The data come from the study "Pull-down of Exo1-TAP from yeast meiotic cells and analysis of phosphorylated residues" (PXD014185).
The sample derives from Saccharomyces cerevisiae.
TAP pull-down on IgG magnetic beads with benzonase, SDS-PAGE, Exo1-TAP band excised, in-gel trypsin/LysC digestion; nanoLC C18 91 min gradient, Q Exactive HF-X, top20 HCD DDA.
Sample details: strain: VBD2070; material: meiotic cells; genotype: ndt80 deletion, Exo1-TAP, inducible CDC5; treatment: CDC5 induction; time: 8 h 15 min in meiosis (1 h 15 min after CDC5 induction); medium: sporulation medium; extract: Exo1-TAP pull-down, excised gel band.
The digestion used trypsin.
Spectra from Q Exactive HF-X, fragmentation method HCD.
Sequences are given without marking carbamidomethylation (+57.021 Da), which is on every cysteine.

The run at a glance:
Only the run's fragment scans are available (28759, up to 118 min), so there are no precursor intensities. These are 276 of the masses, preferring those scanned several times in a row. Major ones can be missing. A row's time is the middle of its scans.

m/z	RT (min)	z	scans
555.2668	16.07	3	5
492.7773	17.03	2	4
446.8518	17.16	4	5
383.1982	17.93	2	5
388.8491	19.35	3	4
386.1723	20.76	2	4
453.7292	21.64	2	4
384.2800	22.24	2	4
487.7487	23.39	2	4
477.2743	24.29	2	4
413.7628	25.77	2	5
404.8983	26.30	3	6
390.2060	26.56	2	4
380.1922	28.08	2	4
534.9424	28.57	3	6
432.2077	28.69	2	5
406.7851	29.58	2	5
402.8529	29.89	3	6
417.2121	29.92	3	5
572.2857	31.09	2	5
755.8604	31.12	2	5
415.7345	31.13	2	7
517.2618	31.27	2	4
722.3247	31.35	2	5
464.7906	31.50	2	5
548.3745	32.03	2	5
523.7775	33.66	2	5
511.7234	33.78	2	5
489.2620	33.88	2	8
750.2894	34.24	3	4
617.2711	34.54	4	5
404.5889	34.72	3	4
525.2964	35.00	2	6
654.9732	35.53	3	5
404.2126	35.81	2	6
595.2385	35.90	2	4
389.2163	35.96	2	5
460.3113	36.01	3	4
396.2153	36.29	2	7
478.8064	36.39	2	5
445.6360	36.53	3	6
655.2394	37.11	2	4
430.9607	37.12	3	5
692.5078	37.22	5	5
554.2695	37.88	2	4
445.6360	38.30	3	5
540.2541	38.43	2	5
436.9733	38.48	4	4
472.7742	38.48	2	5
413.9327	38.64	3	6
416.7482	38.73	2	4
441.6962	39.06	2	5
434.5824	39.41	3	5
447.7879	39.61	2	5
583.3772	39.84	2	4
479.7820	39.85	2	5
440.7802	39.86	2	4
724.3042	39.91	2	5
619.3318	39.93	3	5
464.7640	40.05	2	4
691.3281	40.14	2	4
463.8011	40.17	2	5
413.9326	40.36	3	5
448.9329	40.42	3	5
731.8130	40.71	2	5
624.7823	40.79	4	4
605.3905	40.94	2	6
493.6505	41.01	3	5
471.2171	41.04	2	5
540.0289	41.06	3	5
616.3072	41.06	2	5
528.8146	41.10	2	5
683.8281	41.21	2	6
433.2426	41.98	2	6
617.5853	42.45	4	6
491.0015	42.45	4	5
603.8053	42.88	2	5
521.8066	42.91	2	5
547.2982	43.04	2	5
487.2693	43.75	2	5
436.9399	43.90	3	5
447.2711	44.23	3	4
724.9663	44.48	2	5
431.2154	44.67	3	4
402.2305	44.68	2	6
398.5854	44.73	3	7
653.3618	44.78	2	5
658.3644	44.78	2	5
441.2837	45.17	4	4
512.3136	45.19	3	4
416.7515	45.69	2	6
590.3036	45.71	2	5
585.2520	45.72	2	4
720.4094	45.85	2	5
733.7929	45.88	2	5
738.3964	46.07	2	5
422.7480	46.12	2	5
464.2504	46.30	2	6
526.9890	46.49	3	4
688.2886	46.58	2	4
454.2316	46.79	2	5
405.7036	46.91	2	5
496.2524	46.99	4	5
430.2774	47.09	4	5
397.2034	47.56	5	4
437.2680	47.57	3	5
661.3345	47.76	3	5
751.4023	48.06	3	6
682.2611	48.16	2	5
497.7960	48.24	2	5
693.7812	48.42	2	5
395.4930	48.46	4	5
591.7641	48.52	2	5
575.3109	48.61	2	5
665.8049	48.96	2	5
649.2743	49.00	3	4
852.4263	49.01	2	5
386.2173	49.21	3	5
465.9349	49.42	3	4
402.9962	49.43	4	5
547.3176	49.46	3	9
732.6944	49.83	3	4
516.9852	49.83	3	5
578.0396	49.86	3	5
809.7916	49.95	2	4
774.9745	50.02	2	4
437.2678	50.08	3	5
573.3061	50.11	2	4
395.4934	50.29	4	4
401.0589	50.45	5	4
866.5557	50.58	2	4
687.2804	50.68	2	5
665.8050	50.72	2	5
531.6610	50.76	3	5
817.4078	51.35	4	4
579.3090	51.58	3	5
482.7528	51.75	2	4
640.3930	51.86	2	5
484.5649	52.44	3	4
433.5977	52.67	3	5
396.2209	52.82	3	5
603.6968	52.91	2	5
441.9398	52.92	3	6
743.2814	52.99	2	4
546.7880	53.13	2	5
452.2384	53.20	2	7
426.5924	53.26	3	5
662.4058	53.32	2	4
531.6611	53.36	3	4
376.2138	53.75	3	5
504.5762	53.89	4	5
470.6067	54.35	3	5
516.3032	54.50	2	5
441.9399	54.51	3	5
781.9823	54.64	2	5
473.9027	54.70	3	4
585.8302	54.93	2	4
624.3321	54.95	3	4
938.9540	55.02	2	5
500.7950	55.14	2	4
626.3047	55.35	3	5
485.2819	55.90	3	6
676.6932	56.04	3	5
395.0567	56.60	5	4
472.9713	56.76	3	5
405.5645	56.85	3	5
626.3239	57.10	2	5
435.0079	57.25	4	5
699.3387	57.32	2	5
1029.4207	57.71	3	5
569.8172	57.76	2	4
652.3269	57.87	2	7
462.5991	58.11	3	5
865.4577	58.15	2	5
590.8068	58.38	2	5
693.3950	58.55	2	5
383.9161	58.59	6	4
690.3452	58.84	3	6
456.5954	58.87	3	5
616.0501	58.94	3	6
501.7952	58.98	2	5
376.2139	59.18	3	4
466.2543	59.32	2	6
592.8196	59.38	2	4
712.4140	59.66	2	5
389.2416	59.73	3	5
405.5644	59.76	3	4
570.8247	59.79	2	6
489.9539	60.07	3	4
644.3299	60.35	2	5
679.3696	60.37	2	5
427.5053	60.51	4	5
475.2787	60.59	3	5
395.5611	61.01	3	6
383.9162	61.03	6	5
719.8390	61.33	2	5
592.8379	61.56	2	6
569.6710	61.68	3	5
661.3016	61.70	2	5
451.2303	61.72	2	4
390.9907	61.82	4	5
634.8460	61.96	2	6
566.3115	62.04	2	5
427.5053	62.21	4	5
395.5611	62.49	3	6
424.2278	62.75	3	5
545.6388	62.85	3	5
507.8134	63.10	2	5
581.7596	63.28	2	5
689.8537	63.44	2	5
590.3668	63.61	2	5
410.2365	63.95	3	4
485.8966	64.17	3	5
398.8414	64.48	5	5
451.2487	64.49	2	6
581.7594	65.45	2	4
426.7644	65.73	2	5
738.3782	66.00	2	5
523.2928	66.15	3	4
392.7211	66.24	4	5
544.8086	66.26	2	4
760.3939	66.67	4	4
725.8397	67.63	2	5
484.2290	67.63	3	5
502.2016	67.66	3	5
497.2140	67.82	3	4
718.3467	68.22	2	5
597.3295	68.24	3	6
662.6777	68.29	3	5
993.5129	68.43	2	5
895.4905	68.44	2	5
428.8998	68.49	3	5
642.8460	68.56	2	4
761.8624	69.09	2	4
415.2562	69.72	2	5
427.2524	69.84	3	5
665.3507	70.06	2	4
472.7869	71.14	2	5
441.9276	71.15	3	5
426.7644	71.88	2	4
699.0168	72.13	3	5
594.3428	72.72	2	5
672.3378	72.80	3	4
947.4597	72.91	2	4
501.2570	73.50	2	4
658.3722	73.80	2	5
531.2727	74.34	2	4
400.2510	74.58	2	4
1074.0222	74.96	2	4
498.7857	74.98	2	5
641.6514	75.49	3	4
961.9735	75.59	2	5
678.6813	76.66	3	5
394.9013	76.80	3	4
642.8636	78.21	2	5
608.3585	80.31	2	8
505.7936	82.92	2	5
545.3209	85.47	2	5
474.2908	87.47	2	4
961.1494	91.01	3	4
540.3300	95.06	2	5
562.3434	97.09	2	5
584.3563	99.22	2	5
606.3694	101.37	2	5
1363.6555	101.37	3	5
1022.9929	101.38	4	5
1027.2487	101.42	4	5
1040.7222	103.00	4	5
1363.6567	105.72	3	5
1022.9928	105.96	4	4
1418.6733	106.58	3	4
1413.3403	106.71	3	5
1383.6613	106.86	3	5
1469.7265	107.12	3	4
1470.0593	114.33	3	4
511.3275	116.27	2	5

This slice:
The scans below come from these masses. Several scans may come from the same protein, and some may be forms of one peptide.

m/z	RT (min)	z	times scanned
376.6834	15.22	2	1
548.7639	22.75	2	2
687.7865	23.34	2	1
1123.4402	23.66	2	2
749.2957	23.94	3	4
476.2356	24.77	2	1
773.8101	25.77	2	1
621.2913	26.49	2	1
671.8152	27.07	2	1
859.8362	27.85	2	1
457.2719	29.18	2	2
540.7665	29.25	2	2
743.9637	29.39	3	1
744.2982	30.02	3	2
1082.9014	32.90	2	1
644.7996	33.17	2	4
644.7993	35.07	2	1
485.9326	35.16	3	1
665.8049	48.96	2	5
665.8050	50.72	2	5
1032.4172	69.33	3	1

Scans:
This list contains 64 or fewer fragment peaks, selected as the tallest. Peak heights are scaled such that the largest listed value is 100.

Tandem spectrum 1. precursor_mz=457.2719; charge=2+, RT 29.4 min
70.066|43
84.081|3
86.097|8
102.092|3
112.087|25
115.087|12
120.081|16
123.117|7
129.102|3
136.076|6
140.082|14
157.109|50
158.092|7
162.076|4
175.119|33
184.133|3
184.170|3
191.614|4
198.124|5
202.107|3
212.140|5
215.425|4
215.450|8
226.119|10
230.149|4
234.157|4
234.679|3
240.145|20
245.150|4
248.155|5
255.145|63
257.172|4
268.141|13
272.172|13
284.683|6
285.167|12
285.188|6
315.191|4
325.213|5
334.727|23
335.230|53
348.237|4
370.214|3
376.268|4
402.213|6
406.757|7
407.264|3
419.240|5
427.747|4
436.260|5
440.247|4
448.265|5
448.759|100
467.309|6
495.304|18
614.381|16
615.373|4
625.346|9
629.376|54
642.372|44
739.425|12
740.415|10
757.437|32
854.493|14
Best match: RQPLFPR (95%)
Assignments: 70.07 -> Imm-P, 86.10 -> Imm-L/I, 112.09 -> Imm-R-NH3, 120.08 -> Imm-F, 157.11 -> y1-H2O, 158.09 -> y1-NH3, 175.12 -> y1, 198.12 -> int. QP-CO, 226.12 -> int. QP, 248.16 -> b4++, 255.15 -> y2-NH3, 257.17 -> a2, 268.14 -> b2-NH3, 272.17 -> y2, 285.17 -> b2, 315.19 -> y5++, 370.21 -> b6++, 402.21 -> y3-NH3, 419.24 -> y3, 448.27 -> parent-H2O++, 448.76 -> parent-NH3++, 467.31 -> a4, 495.30 -> b4, 614.38 -> a5, 625.35 -> b5-NH3, 629.38 -> y5, 642.37 -> b5, 739.43 -> b6, 740.42 -> y6-NH3, 757.44 -> y6

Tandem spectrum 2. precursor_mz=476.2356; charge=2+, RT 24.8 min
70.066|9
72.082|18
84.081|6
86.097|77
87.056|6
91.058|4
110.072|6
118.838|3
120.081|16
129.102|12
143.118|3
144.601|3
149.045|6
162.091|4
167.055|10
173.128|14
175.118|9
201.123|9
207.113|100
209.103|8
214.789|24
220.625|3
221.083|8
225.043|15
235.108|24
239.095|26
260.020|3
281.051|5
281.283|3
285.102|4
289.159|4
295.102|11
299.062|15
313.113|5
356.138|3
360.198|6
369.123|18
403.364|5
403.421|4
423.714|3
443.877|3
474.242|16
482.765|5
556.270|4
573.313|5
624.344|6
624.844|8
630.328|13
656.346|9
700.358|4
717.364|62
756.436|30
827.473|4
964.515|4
Best match: SFSGVNANR (99%)
Assignments: 72.08 -> Imm-V, 87.06 -> Imm-N, 120.08 -> Imm-F, 175.12 -> y1, 207.11 -> a2, 235.11 -> b2, 289.16 -> y2, 360.20 -> y3, 423.71 -> y8-H2O++, 474.24 -> y4, 573.31 -> y5, 630.33 -> y6, 717.36 -> y7

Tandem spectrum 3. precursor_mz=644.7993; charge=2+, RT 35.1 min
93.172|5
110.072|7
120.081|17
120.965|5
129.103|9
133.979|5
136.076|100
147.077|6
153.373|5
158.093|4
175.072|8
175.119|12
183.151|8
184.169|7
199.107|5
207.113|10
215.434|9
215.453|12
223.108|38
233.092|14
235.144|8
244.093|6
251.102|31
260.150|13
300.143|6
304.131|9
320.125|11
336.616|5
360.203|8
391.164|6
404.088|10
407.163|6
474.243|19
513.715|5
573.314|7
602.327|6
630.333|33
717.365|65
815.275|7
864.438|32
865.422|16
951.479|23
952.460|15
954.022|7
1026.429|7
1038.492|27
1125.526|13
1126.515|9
Against scan 2, this peptide measures about 337.13 Da heavier. The peaks in common include scan 2's y1, y3, y4, y5, y6 and y7.
Best match: YSSSFSGVNANR (99%)
Assignments: 120.08 -> Imm-F, 136.08 -> Imm-Y, 147.08 -> int. SS-CO, 158.09 -> y1-NH3, 175.07 -> int. SS, 175.12 -> y1, 223.11 -> a2, 233.09 -> b2-H2O, 251.10 -> b2, 320.13 -> b3-H2O, 360.20 -> y3, 407.16 -> b4-H2O, 474.24 -> y4, 573.31 -> y5, 630.33 -> y6, 717.37 -> y7, 864.44 -> y8, 951.48 -> y9, 1038.49 -> y10, 1125.53 -> y11

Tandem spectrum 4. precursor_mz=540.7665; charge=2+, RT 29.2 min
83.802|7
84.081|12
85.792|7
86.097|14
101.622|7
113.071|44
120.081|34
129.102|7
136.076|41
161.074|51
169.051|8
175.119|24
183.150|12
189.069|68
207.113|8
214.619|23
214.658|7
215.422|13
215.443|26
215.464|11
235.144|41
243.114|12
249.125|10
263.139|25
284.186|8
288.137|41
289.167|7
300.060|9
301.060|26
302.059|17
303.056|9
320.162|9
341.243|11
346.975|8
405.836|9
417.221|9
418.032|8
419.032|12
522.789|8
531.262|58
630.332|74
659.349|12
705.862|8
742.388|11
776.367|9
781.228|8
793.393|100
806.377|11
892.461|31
Best match: GMVYVNQNR (99%)
Assignments: 136.08 -> Imm-Y, 161.07 -> a2, 175.12 -> y1, 189.07 -> b2, 235.14 -> int. VY-CO, 263.14 -> int. VY, 288.14 -> b3, 417.22 -> y3, 531.26 -> y4, 630.33 -> y5, 776.37 -> y6-NH3, 793.39 -> y6, 892.46 -> y7

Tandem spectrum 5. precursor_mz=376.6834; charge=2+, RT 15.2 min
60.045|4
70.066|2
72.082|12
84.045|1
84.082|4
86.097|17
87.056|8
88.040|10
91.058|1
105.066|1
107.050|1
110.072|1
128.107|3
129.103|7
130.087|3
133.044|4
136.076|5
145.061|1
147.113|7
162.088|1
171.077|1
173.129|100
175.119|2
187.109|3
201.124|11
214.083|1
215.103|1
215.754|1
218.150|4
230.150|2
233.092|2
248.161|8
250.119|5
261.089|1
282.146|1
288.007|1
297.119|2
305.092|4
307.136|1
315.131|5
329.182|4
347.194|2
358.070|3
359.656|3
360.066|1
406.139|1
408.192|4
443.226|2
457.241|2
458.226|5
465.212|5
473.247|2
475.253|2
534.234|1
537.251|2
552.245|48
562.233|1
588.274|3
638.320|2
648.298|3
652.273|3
Best match: SISGCTK (90%)
Assignments: 60.05 -> a1, 84.08 -> Imm-K-NH3, 86.10 -> Imm-L/I, 129.10 -> y1-H2O, 130.09 -> y1-NH3, 133.04 -> Imm-C(cam), 145.06 -> int. SG, 147.11 -> y1, 173.13 -> a2, 201.12 -> b2, 230.15 -> y2-H2O, 248.16 -> y2, 305.09 -> int. SGC, 406.14 -> int. SGCT, 408.19 -> y3, 465.21 -> y4, 534.23 -> y5-H2O, 552.25 -> y5, 648.30 -> y6-NH3

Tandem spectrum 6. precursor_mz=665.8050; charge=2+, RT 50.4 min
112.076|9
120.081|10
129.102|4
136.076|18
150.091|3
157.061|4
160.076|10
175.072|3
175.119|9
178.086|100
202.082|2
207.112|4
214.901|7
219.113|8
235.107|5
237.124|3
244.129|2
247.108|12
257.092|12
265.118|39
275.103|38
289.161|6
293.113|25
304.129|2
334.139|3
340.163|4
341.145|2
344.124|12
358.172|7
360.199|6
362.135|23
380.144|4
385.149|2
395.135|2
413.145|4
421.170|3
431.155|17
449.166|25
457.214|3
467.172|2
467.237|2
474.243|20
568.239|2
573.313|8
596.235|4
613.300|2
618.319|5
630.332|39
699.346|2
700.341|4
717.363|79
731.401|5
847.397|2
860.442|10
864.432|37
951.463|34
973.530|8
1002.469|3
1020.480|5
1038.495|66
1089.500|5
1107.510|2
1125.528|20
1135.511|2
Relative to scan 3, this peptide measures about 42.01 Da heavier. Recurring here: that scan's y4, y5, y6, y7, y8, y9, y10 and y11. Shifted by that mass: that scan's b2 to 293.11.
Best match: [+42.0106]-YSSSFSGVNANR (85%)
Assignments: 120.08 -> Imm-F, 136.08 -> Imm-Y, 157.06 -> int. SS-H2O, 175.07 -> int. SS, 175.12 -> y1, 178.09 -> a1, 207.11 -> int. SF-CO, 235.11 -> int. SF, 244.13 -> int. SGV, 265.12 -> a2, 275.10 -> b2-H2O, 289.16 -> y2, 293.11 -> b2, 358.17 -> int. SGVN, 360.20 -> y3, 362.14 -> b3-H2O, 380.14 -> b3, 449.17 -> b4-H2O, 457.21 -> y4-NH3, 467.17 -> b4, 474.24 -> y4, 573.31 -> y5, 596.24 -> b5-H2O, 613.30 -> y6-NH3, 630.33 -> y6, 699.35 -> y7-H2O, 700.34 -> y7-NH3, 717.36 -> y7, 864.43 -> y8, 951.46 -> y9, 1020.48 -> y10-H2O, 1038.50 -> y10, 1107.51 -> y11-H2O, 1125.53 -> y11

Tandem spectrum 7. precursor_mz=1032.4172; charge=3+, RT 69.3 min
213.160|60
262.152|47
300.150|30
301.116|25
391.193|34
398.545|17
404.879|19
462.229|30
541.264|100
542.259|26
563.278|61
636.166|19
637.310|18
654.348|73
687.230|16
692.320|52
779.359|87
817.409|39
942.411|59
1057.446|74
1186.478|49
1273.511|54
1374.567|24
Best match: [+26.0157]-TIGNEIYNTDDDGDGDTSEDYSETAESR (85%)
Assignments: 213.16 -> a2, 262.15 -> y2, 301.12 -> int. GNE, 391.19 -> y3, 462.23 -> y4, 541.26 -> b5, 563.28 -> y5, 637.31 -> b6-NH3, 654.35 -> b6, 692.32 -> y6, 779.36 -> y7, 817.41 -> b7, 942.41 -> y8, 1057.45 -> y9, 1186.48 -> y10, 1273.51 -> y11, 1374.57 -> y12

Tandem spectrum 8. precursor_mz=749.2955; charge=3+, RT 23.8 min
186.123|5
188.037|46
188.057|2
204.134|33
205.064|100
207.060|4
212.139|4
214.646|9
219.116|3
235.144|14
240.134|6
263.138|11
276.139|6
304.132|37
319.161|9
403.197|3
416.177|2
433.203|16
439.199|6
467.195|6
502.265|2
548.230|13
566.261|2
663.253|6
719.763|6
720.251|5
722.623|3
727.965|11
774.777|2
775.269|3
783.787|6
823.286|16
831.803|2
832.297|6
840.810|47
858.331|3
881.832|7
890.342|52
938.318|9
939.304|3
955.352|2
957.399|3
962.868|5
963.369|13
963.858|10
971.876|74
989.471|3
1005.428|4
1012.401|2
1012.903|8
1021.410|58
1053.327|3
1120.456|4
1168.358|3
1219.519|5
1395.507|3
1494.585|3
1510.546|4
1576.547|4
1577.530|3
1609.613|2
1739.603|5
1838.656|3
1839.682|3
Best match: GM[+15.9949]VYVNQNRDDDCDDNDGK (99%)
Assignments: 186.12 -> y2-H2O, 204.13 -> y2, 205.06 -> b2, 235.14 -> int. VY-CO, 240.13 -> b3-CH4SO, 263.14 -> int. VY, 276.14 -> a3, 304.13 -> b3, 319.16 -> y3, 403.20 -> b4-CH4SO, 416.18 -> y4-NH3, 433.20 -> y4, 439.20 -> a4, 467.20 -> b4, 502.27 -> b5-CH4SO, 548.23 -> y5, 566.26 -> b5, 663.25 -> y6, 719.76 -> y12++, 727.97 -> parent-CH4SO+++, 774.78 -> y13-H2O++, 775.27 -> y13-NH3++, 783.79 -> y13++, 823.29 -> y7, 831.80 -> y14-H2O++, 832.30 -> y14-NH3++, 840.81 -> y14++, 881.83 -> y15-NH3++, 890.34 -> y15++, 938.32 -> y8, 955.35 -> b16-H2O++, 962.87 -> y16-H2O++, 963.37 -> y16-NH3++, 971.88 -> y16++, 1012.40 -> y17-H2O++, 1012.90 -> y17-NH3++, 1021.41 -> y17++, 1168.36 -> y10

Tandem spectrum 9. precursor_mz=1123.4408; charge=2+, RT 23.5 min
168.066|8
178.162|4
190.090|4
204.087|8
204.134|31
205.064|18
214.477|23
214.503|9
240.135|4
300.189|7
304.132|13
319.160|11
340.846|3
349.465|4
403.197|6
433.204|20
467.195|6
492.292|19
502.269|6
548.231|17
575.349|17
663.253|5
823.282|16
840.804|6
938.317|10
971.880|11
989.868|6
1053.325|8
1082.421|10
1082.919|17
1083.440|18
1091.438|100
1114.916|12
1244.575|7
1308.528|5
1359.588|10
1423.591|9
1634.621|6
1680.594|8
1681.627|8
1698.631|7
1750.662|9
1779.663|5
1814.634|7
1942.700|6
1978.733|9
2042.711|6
The same neutral mass as scan 8, at another charge and at about the same time. The peaks in common include that scan's y3, y4, y5, y6, y7, y8, y14++ and y16++.
Best match: GM[+15.9949]VYVNQNRDDDCDDNDGK (99%)
Assignments: 204.13 -> y2, 205.06 -> b2, 240.14 -> b3-CH4SO, 304.13 -> b3, 319.16 -> y3, 403.20 -> b4-CH4SO, 433.20 -> y4, 467.20 -> b4, 502.27 -> b5-CH4SO, 548.23 -> y5, 663.25 -> y6, 823.28 -> y7, 840.80 -> y14++, 938.32 -> y8, 971.88 -> y16++, 1053.33 -> y9, 1091.44 -> parent-CH4SO++, 1114.92 -> parent-NH3++, 1359.59 -> b12-CH4SO, 1423.59 -> b12, 1680.59 -> y14, 1681.63 -> b14-NH3, 1698.63 -> b14, 1779.66 -> y15, 1978.73 -> b17-CH4SO, 2042.71 -> b17

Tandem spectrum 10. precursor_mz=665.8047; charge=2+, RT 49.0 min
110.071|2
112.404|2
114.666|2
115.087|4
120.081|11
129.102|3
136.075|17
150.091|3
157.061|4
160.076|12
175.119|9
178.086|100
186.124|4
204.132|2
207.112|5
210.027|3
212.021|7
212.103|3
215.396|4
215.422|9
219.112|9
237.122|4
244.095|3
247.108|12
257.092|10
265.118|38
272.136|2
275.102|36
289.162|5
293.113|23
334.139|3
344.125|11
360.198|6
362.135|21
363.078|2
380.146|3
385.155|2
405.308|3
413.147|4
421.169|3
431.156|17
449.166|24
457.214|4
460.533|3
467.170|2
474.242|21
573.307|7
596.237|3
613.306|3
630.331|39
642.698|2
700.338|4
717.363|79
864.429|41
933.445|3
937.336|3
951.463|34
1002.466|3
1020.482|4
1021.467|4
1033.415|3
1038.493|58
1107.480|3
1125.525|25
Same precursor as scan 6. Recurring here: scan 6's y4, y5, y6, y7, y8, y9, y10 and y11.
Best match: [+42.0106]-YSSSFSGVNANR (90%)
Assignments: 120.08 -> Imm-F, 136.08 -> Imm-Y, 175.12 -> y1, 178.09 -> a1, 265.12 -> a2, 272.14 -> y2-NH3, 275.10 -> b2-H2O, 289.16 -> y2, 293.11 -> b2, 360.20 -> y3, 362.14 -> b3-H2O, 380.15 -> b3, 449.17 -> b4-H2O, 457.21 -> y4-NH3, 474.24 -> y4, 573.31 -> y5, 596.24 -> b5-H2O, 613.31 -> y6-NH3, 630.33 -> y6, 700.34 -> y7-NH3, 717.36 -> y7, 864.43 -> y8, 933.45 -> y9-H2O, 951.46 -> y9, 1020.48 -> y10-H2O, 1021.47 -> y10-NH3, 1038.49 -> y10, 1125.53 -> y11

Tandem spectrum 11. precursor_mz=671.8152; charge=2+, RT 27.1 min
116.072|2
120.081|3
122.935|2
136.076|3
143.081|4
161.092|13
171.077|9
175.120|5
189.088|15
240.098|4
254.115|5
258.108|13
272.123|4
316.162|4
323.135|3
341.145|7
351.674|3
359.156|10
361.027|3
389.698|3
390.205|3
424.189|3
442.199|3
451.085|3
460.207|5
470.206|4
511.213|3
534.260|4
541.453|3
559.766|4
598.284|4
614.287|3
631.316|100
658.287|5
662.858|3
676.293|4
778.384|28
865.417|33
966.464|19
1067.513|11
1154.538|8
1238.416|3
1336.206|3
Best match: TSSTTSFPGSSQR (99%)
Assignments: 120.08 -> Imm-F, 161.09 -> a2, 171.08 -> b2-H2O, 175.12 -> y1, 189.09 -> b2, 258.11 -> b3-H2O, 316.16 -> y6++, 359.16 -> b4-H2O, 389.70 -> y7++, 390.21 -> y3, 460.21 -> b5-H2O, 534.26 -> y5, 614.29 -> y6-NH3, 631.32 -> y6, 778.38 -> y7, 865.42 -> y8, 966.46 -> y9, 1067.51 -> y10, 1154.54 -> y11

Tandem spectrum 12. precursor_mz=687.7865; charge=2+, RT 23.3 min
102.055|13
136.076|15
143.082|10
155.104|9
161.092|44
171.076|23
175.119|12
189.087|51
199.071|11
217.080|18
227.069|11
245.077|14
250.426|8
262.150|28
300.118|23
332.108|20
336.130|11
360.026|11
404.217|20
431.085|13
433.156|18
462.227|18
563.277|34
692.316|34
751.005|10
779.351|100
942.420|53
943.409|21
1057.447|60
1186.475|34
Compared with scan 7, this peptide measures about 1720.67 Da lighter. The peaks in common include that scan's y2, y4, y5, y6, y7, y8, y9 and y10.
Best match: TSEDYSETAESR (99%)
Assignments: 102.06 -> Imm-E, 136.08 -> Imm-Y, 161.09 -> a2, 171.08 -> b2-H2O, 175.12 -> y1, 189.09 -> b2, 199.07 -> int. SE-H2O, 217.08 -> int. SE, 245.08 -> int. ED, 262.15 -> y2, 300.12 -> b3-H2O, 332.11 -> int. SED, 433.16 -> b4, 462.23 -> y4, 563.28 -> y5, 692.32 -> y6, 779.35 -> y7, 942.42 -> y8, 1057.45 -> y9, 1186.48 -> y10

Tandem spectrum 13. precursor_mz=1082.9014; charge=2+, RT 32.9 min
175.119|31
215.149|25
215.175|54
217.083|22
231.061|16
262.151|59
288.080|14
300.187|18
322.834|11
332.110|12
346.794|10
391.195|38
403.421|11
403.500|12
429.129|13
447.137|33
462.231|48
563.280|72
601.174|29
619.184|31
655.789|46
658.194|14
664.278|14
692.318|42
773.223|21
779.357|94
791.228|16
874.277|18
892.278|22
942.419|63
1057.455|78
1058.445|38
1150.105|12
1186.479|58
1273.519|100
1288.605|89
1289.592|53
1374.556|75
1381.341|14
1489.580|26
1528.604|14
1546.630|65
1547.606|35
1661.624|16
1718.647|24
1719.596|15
Against scan 12, this peptide measures about 790.23 Da heavier. Shared peaks include that scan's y2, y4, y5, y6, y7, y8, y9 and y10.
Best match: TDDDGDGDTSEDYSETAESR (99%)
Assignments: 175.12 -> y1, 217.08 -> b2, 231.06 -> int. DD, 262.15 -> y2, 288.08 -> int. DDG, 332.11 -> b3, 391.20 -> y3, 429.13 -> b4-H2O, 447.14 -> b4, 462.23 -> y4, 563.28 -> y5, 601.17 -> b6-H2O, 619.18 -> b6, 658.19 -> b7-H2O, 692.32 -> y6, 773.22 -> b8-H2O, 779.36 -> y7, 791.23 -> b8, 874.28 -> b9-H2O, 892.28 -> b9, 942.42 -> y8, 1057.46 -> y9, 1186.48 -> y10, 1273.52 -> y11, 1374.56 -> y12, 1489.58 -> y13, 1528.60 -> y14-H2O, 1546.63 -> y14, 1661.62 -> y15, 1718.65 -> y16

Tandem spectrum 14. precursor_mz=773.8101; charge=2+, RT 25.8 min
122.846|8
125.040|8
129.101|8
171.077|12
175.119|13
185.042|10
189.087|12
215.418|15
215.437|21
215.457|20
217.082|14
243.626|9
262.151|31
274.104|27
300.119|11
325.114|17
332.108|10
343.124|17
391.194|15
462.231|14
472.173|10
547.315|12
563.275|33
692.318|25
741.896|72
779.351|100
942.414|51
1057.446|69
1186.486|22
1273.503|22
Compared with scan 12, this peptide measures about 172.05 Da heavier. Recurring here: scan 12's y2, y4, y5, y6, y7, y8, y9 and y10.
Best match: GDTSEDYSETAESR (99%)
Assignments: 171.08 -> int. TS-H2O, 175.12 -> y1, 189.09 -> int. TS, 217.08 -> int. DT, 262.15 -> y2, 274.10 -> b3, 332.11 -> int. SED, 343.12 -> b4-H2O, 391.19 -> y3, 462.23 -> y4, 472.17 -> b5-H2O, 563.28 -> y5, 692.32 -> y6, 779.35 -> y7, 942.41 -> y8, 1057.45 -> y9, 1186.49 -> y10, 1273.50 -> y11

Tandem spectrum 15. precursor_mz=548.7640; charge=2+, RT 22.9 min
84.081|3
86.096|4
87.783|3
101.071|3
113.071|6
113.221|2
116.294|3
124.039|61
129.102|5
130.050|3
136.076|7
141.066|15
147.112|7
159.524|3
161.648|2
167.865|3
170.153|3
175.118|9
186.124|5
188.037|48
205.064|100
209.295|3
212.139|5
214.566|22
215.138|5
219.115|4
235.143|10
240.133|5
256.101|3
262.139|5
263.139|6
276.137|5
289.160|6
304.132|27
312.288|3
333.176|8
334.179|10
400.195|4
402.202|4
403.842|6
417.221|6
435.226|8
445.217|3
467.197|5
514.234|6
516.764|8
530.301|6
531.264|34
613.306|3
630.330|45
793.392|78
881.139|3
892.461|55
Compared with scan 4, this peptide measures about 16.00 Da heavier. Shared peaks include that scan's y1, y3, y4, y5, y6 and y7. Moved by the same mass: scan 4's b2 to 205.06, b3 to 304.13.
Best match: GM[+15.9949]VYVNQNR (99%)
Assignments: 101.07 -> Imm-Q, 136.08 -> Imm-Y, 141.07 -> b2-CH4SO, 175.12 -> y1, 205.06 -> b2, 235.14 -> int. VY-CO, 240.13 -> b3-CH4SO, 263.14 -> int. VY, 276.14 -> a3, 289.16 -> y2, 304.13 -> b3, 400.20 -> y3-NH3, 417.22 -> y3, 467.20 -> b4, 514.23 -> y4-NH3, 516.76 -> parent-CH4SO++, 531.26 -> y4, 613.31 -> y5-NH3, 630.33 -> y5, 793.39 -> y6, 892.46 -> y7

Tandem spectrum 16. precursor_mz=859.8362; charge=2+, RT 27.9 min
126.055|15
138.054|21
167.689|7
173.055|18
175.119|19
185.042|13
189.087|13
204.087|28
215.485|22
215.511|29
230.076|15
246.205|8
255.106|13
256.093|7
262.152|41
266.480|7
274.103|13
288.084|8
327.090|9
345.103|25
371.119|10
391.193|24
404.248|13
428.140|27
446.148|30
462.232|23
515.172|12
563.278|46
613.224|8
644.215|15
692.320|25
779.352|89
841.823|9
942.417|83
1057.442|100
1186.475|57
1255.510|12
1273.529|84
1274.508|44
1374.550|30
Against scan 14, this peptide measures about 172.05 Da heavier. The peaks in common include scan 14's y4, y5, y6, y7, y8, y9, y10 and y11. Shifted by that mass: scan 14's b3 to 446.15 (b5 here).
Best match: GDGDTSEDYSETAESR (99%)
Assignments: 173.06 -> b2, 175.12 -> y1, 189.09 -> int. TS, 230.08 -> b3, 256.09 -> int. GDT-H2O, 262.15 -> y2, 274.10 -> int. GDT, 288.08 -> int. DGD, 327.09 -> b4-H2O, 345.10 -> b4, 391.19 -> y3, 428.14 -> b5-H2O, 446.15 -> b5, 462.23 -> y4, 515.17 -> b6-H2O, 563.28 -> y5, 644.22 -> b7-H2O, 692.32 -> y6, 779.35 -> y7, 942.42 -> y8, 1057.44 -> y9, 1186.48 -> y10, 1255.51 -> y11-H2O, 1273.53 -> y11, 1374.55 -> y12

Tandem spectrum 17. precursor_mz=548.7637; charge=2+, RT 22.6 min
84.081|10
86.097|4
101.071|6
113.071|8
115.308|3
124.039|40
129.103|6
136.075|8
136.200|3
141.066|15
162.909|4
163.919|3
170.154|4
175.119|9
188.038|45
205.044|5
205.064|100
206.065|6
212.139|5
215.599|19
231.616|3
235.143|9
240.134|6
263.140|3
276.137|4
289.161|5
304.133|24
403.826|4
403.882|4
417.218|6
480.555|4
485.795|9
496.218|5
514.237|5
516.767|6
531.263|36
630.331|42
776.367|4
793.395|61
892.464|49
Same precursor as scan 15 and at about the same time. The peaks in common include that scan's b3, y1, y2, y3, y4, y5, y6 and y7.
Best match: GM[+15.9949]VYVNQNR (99%)
Assignments: 101.07 -> Imm-Q, 136.08 -> Imm-Y, 141.07 -> b2-CH4SO, 175.12 -> y1, 205.06 -> b2, 235.14 -> int. VY-CO, 240.13 -> b3-CH4SO, 263.14 -> int. VY, 276.14 -> a3, 289.16 -> y2, 304.13 -> b3, 417.22 -> y3, 514.24 -> y4-NH3, 516.77 -> parent-CH4SO++, 531.26 -> y4, 630.33 -> y5, 776.37 -> y6-NH3, 793.40 -> y6, 892.46 -> y7

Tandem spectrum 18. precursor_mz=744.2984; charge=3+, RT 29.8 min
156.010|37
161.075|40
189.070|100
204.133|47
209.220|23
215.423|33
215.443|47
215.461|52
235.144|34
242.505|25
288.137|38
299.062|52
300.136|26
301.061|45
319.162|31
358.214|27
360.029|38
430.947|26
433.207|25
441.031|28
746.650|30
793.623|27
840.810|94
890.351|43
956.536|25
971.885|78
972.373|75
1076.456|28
Best match: GMVYVNQNRDDDCDDNDGK at M+1 (90%)
Assignments: 161.08 -> a2, 189.07 -> b2, 204.13 -> y2, 288.14 -> b3, 319.16 -> y3, 433.21 -> y4, 840.81 -> y14++, 890.35 -> y15++, 971.89 -> y16++

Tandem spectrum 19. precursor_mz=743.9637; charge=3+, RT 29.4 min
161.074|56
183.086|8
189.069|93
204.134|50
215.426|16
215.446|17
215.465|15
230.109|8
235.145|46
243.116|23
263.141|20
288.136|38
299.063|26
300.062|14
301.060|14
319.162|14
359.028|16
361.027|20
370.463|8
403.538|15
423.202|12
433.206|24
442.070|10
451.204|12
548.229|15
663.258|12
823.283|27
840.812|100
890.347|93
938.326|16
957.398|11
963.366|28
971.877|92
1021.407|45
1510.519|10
Relative to scan 8, this peptide measures about 16.00 Da lighter. Shared peaks include scan 8's y5, y6, y7, y8, y14++, y15++, y16++ and y17++. Shifted by that mass: scan 8's b2 to 189.07, b3 to 288.14, b4 to 451.20.
Best match: GMVYVNQNRDDDCDDNDGK (99%)
Assignments: 161.07 -> a2, 189.07 -> b2, 204.13 -> y2, 235.15 -> int. VY-CO, 263.14 -> int. VY, 288.14 -> b3, 319.16 -> y3, 433.21 -> y4, 451.20 -> b4, 548.23 -> y5, 663.26 -> y6, 823.28 -> y7, 840.81 -> y14++, 890.35 -> y15++, 938.33 -> y8, 963.37 -> y16-NH3++, 971.88 -> y16++, 1021.41 -> y17++

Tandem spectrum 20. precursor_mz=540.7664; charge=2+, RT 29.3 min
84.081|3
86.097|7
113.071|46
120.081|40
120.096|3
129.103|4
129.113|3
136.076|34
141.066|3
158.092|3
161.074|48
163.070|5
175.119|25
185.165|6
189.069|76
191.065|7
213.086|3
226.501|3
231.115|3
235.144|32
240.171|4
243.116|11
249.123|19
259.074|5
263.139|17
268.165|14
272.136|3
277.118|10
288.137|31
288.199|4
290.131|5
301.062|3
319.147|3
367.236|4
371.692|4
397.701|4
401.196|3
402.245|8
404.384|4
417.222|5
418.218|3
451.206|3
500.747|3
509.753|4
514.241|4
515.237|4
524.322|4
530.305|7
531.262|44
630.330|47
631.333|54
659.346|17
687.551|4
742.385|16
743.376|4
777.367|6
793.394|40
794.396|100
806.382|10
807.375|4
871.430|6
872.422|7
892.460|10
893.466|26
Same precursor as scan 4 and at about the same time. Recurring here: scan 4's b2, b3, y1, y3, y4, y5, y6 and y7.
Best match: GMVYVNQNR (99%)
Assignments: 129.11 -> Imm-R, 136.08 -> Imm-Y, 158.09 -> y1-NH3, 161.07 -> a2, 175.12 -> y1, 189.07 -> b2, 272.14 -> y2-NH3, 288.14 -> b3, 417.22 -> y3, 514.24 -> y4-NH3, 531.26 -> y4, 630.33 -> y5, 793.39 -> y6, 892.46 -> y7
Probably mixed in: FEM[+15.9949]EQNLR [z=2] - 277.12 -> b2, 402.25 -> y3, 530.31 -> y4, 659.35 -> y5, 806.38 -> y6

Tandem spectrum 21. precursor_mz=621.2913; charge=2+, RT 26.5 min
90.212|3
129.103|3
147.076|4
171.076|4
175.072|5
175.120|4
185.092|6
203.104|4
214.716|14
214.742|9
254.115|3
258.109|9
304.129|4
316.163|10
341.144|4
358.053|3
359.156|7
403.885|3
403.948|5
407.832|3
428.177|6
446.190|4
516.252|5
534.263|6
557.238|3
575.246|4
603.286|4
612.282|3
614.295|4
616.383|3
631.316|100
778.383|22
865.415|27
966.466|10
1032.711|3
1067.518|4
Against scan 11, this peptide measures about 101.05 Da lighter. Shared peaks include scan 11's y1, y5, y6, y6++, y7, y8, y9 and y10.
Best match: SSTTSFPGSSQR (99%)
Assignments: 147.08 -> a2, 175.07 -> b2, 175.12 -> y1, 185.09 -> int. TT-H2O, 203.10 -> int. TT, 258.11 -> b3-H2O, 316.16 -> y6++, 359.16 -> b4-H2O, 446.19 -> b5-H2O, 516.25 -> y5-H2O, 534.26 -> y5, 612.28 -> parent-H2O++, 614.30 -> y6-NH3, 631.32 -> y6, 778.38 -> y7, 865.42 -> y8, 966.47 -> y9, 1067.52 -> y10

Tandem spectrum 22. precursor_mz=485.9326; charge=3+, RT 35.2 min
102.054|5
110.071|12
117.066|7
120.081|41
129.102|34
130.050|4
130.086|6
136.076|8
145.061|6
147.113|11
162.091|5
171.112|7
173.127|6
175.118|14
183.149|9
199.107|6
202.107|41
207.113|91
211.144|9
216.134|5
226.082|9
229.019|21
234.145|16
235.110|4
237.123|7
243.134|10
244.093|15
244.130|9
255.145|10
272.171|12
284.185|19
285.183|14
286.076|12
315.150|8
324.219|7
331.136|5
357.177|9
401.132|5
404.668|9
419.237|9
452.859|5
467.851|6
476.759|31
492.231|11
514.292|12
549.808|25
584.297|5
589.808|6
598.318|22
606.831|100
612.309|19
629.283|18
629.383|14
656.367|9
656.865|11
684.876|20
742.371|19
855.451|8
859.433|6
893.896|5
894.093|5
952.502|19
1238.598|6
Relative to scan 1, this peptide measures about 542.25 Da heavier. Shared peaks include scan 1's y1, y2 and y3.
Best match: SGVNANRQPLFPR (99%)
Assignments: 117.07 -> a2, 120.08 -> Imm-F, 145.06 -> b2, 175.12 -> y1, 216.13 -> a3, 244.13 -> b3, 255.15 -> y2-NH3, 272.17 -> y2, 419.24 -> y3, 514.29 -> y8++, 549.81 -> y9++, 584.30 -> b11-NH3++, 598.32 -> y10-NH3++, 606.83 -> y10++, 656.37 -> y11++, 656.87 -> y11++ isotope, 684.88 -> y12++

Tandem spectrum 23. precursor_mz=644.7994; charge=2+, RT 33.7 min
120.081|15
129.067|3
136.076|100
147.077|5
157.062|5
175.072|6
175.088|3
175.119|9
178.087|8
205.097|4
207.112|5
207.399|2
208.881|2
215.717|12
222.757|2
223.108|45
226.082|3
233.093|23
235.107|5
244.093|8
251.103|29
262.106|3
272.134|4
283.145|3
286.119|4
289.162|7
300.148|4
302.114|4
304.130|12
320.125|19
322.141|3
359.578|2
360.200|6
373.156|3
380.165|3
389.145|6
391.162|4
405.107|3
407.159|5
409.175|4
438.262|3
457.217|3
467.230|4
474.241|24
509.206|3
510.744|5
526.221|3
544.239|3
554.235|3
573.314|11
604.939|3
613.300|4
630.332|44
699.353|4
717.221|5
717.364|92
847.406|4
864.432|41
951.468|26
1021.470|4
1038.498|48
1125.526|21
The same precursor as scan 3. Recurring here: scan 3's y4, y5, y6, y7, y8, y9, y10 and y11.
Best match: YSSSFSGVNANR (99%)
Assignments: 120.08 -> Imm-F, 136.08 -> Imm-Y, 147.08 -> int. SS-CO, 157.06 -> int. SS-H2O, 175.07 -> int. SS, 175.12 -> y1, 207.11 -> int. SF-CO, 223.11 -> a2, 233.09 -> b2-H2O, 235.11 -> int. SF, 251.10 -> b2, 272.13 -> y2-NH3, 289.16 -> y2, 304.13 -> int. SSF-H2O, 320.13 -> b3-H2O, 322.14 -> int. SSF, 360.20 -> y3, 407.16 -> b4-H2O, 409.18 -> int. SSSF, 457.22 -> y4-NH3, 467.23 -> y9-H2O++, 474.24 -> y4, 510.74 -> y10-H2O++, 573.31 -> y5, 613.30 -> y6-NH3, 630.33 -> y6, 699.35 -> y7-H2O, 717.36 -> y7, 847.41 -> y8-NH3, 864.43 -> y8, 951.47 -> y9, 1021.47 -> y10-NH3, 1038.50 -> y10, 1125.53 -> y11

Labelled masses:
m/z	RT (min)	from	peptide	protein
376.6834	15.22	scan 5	SISGCTK	EXO1
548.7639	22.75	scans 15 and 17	GM[+15.9949]VYVNQNR	EXO1
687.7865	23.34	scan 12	TSEDYSETAESR	EXO1
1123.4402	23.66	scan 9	GM[+15.9949]VYVNQNRDDDCDDNDGK	EXO1
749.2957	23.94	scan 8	GM[+15.9949]VYVNQNRDDDCDDNDGK	EXO1
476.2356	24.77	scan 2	SFSGVNANR	EXO1
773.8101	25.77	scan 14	GDTSEDYSETAESR	EXO1
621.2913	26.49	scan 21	SSTTSFPGSSQR	EXO1
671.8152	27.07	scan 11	TSSTTSFPGSSQR	EXO1
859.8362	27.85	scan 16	GDGDTSEDYSETAESR	EXO1
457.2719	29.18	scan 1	RQPLFPR	EXO1
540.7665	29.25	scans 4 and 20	GMVYVNQNR	EXO1
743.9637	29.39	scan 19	GMVYVNQNRDDDCDDNDGK	EXO1
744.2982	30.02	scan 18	GMVYVNQNRDDDCDDNDGK at M+1	EXO1
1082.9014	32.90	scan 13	TDDDGDGDTSEDYSETAESR	EXO1
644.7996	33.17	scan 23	YSSSFSGVNANR	EXO1
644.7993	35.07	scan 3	YSSSFSGVNANR	EXO1
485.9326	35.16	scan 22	SGVNANRQPLFPR	EXO1
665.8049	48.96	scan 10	[+42.0106]-YSSSFSGVNANR	EXO1
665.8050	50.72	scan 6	[+42.0106]-YSSSFSGVNANR	EXO1
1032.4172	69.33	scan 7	[+26.0157]-TIGNEIYNTDDDGDGDTSEDYSETAESR	EXO1

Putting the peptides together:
- Scans 1, 2, 3, 4, 5, 6, 7, 8, 9, 10, 11, 12, 13, 14, 15, 16, 17, 18, 19, 20, 21, 22 and 23: 14 peptides of Exodeoxyribonuclease 1 (EXO1, P39875). These scans cover residues 528-555, 558-577, 584-601 and 609-627 of its 702 residues.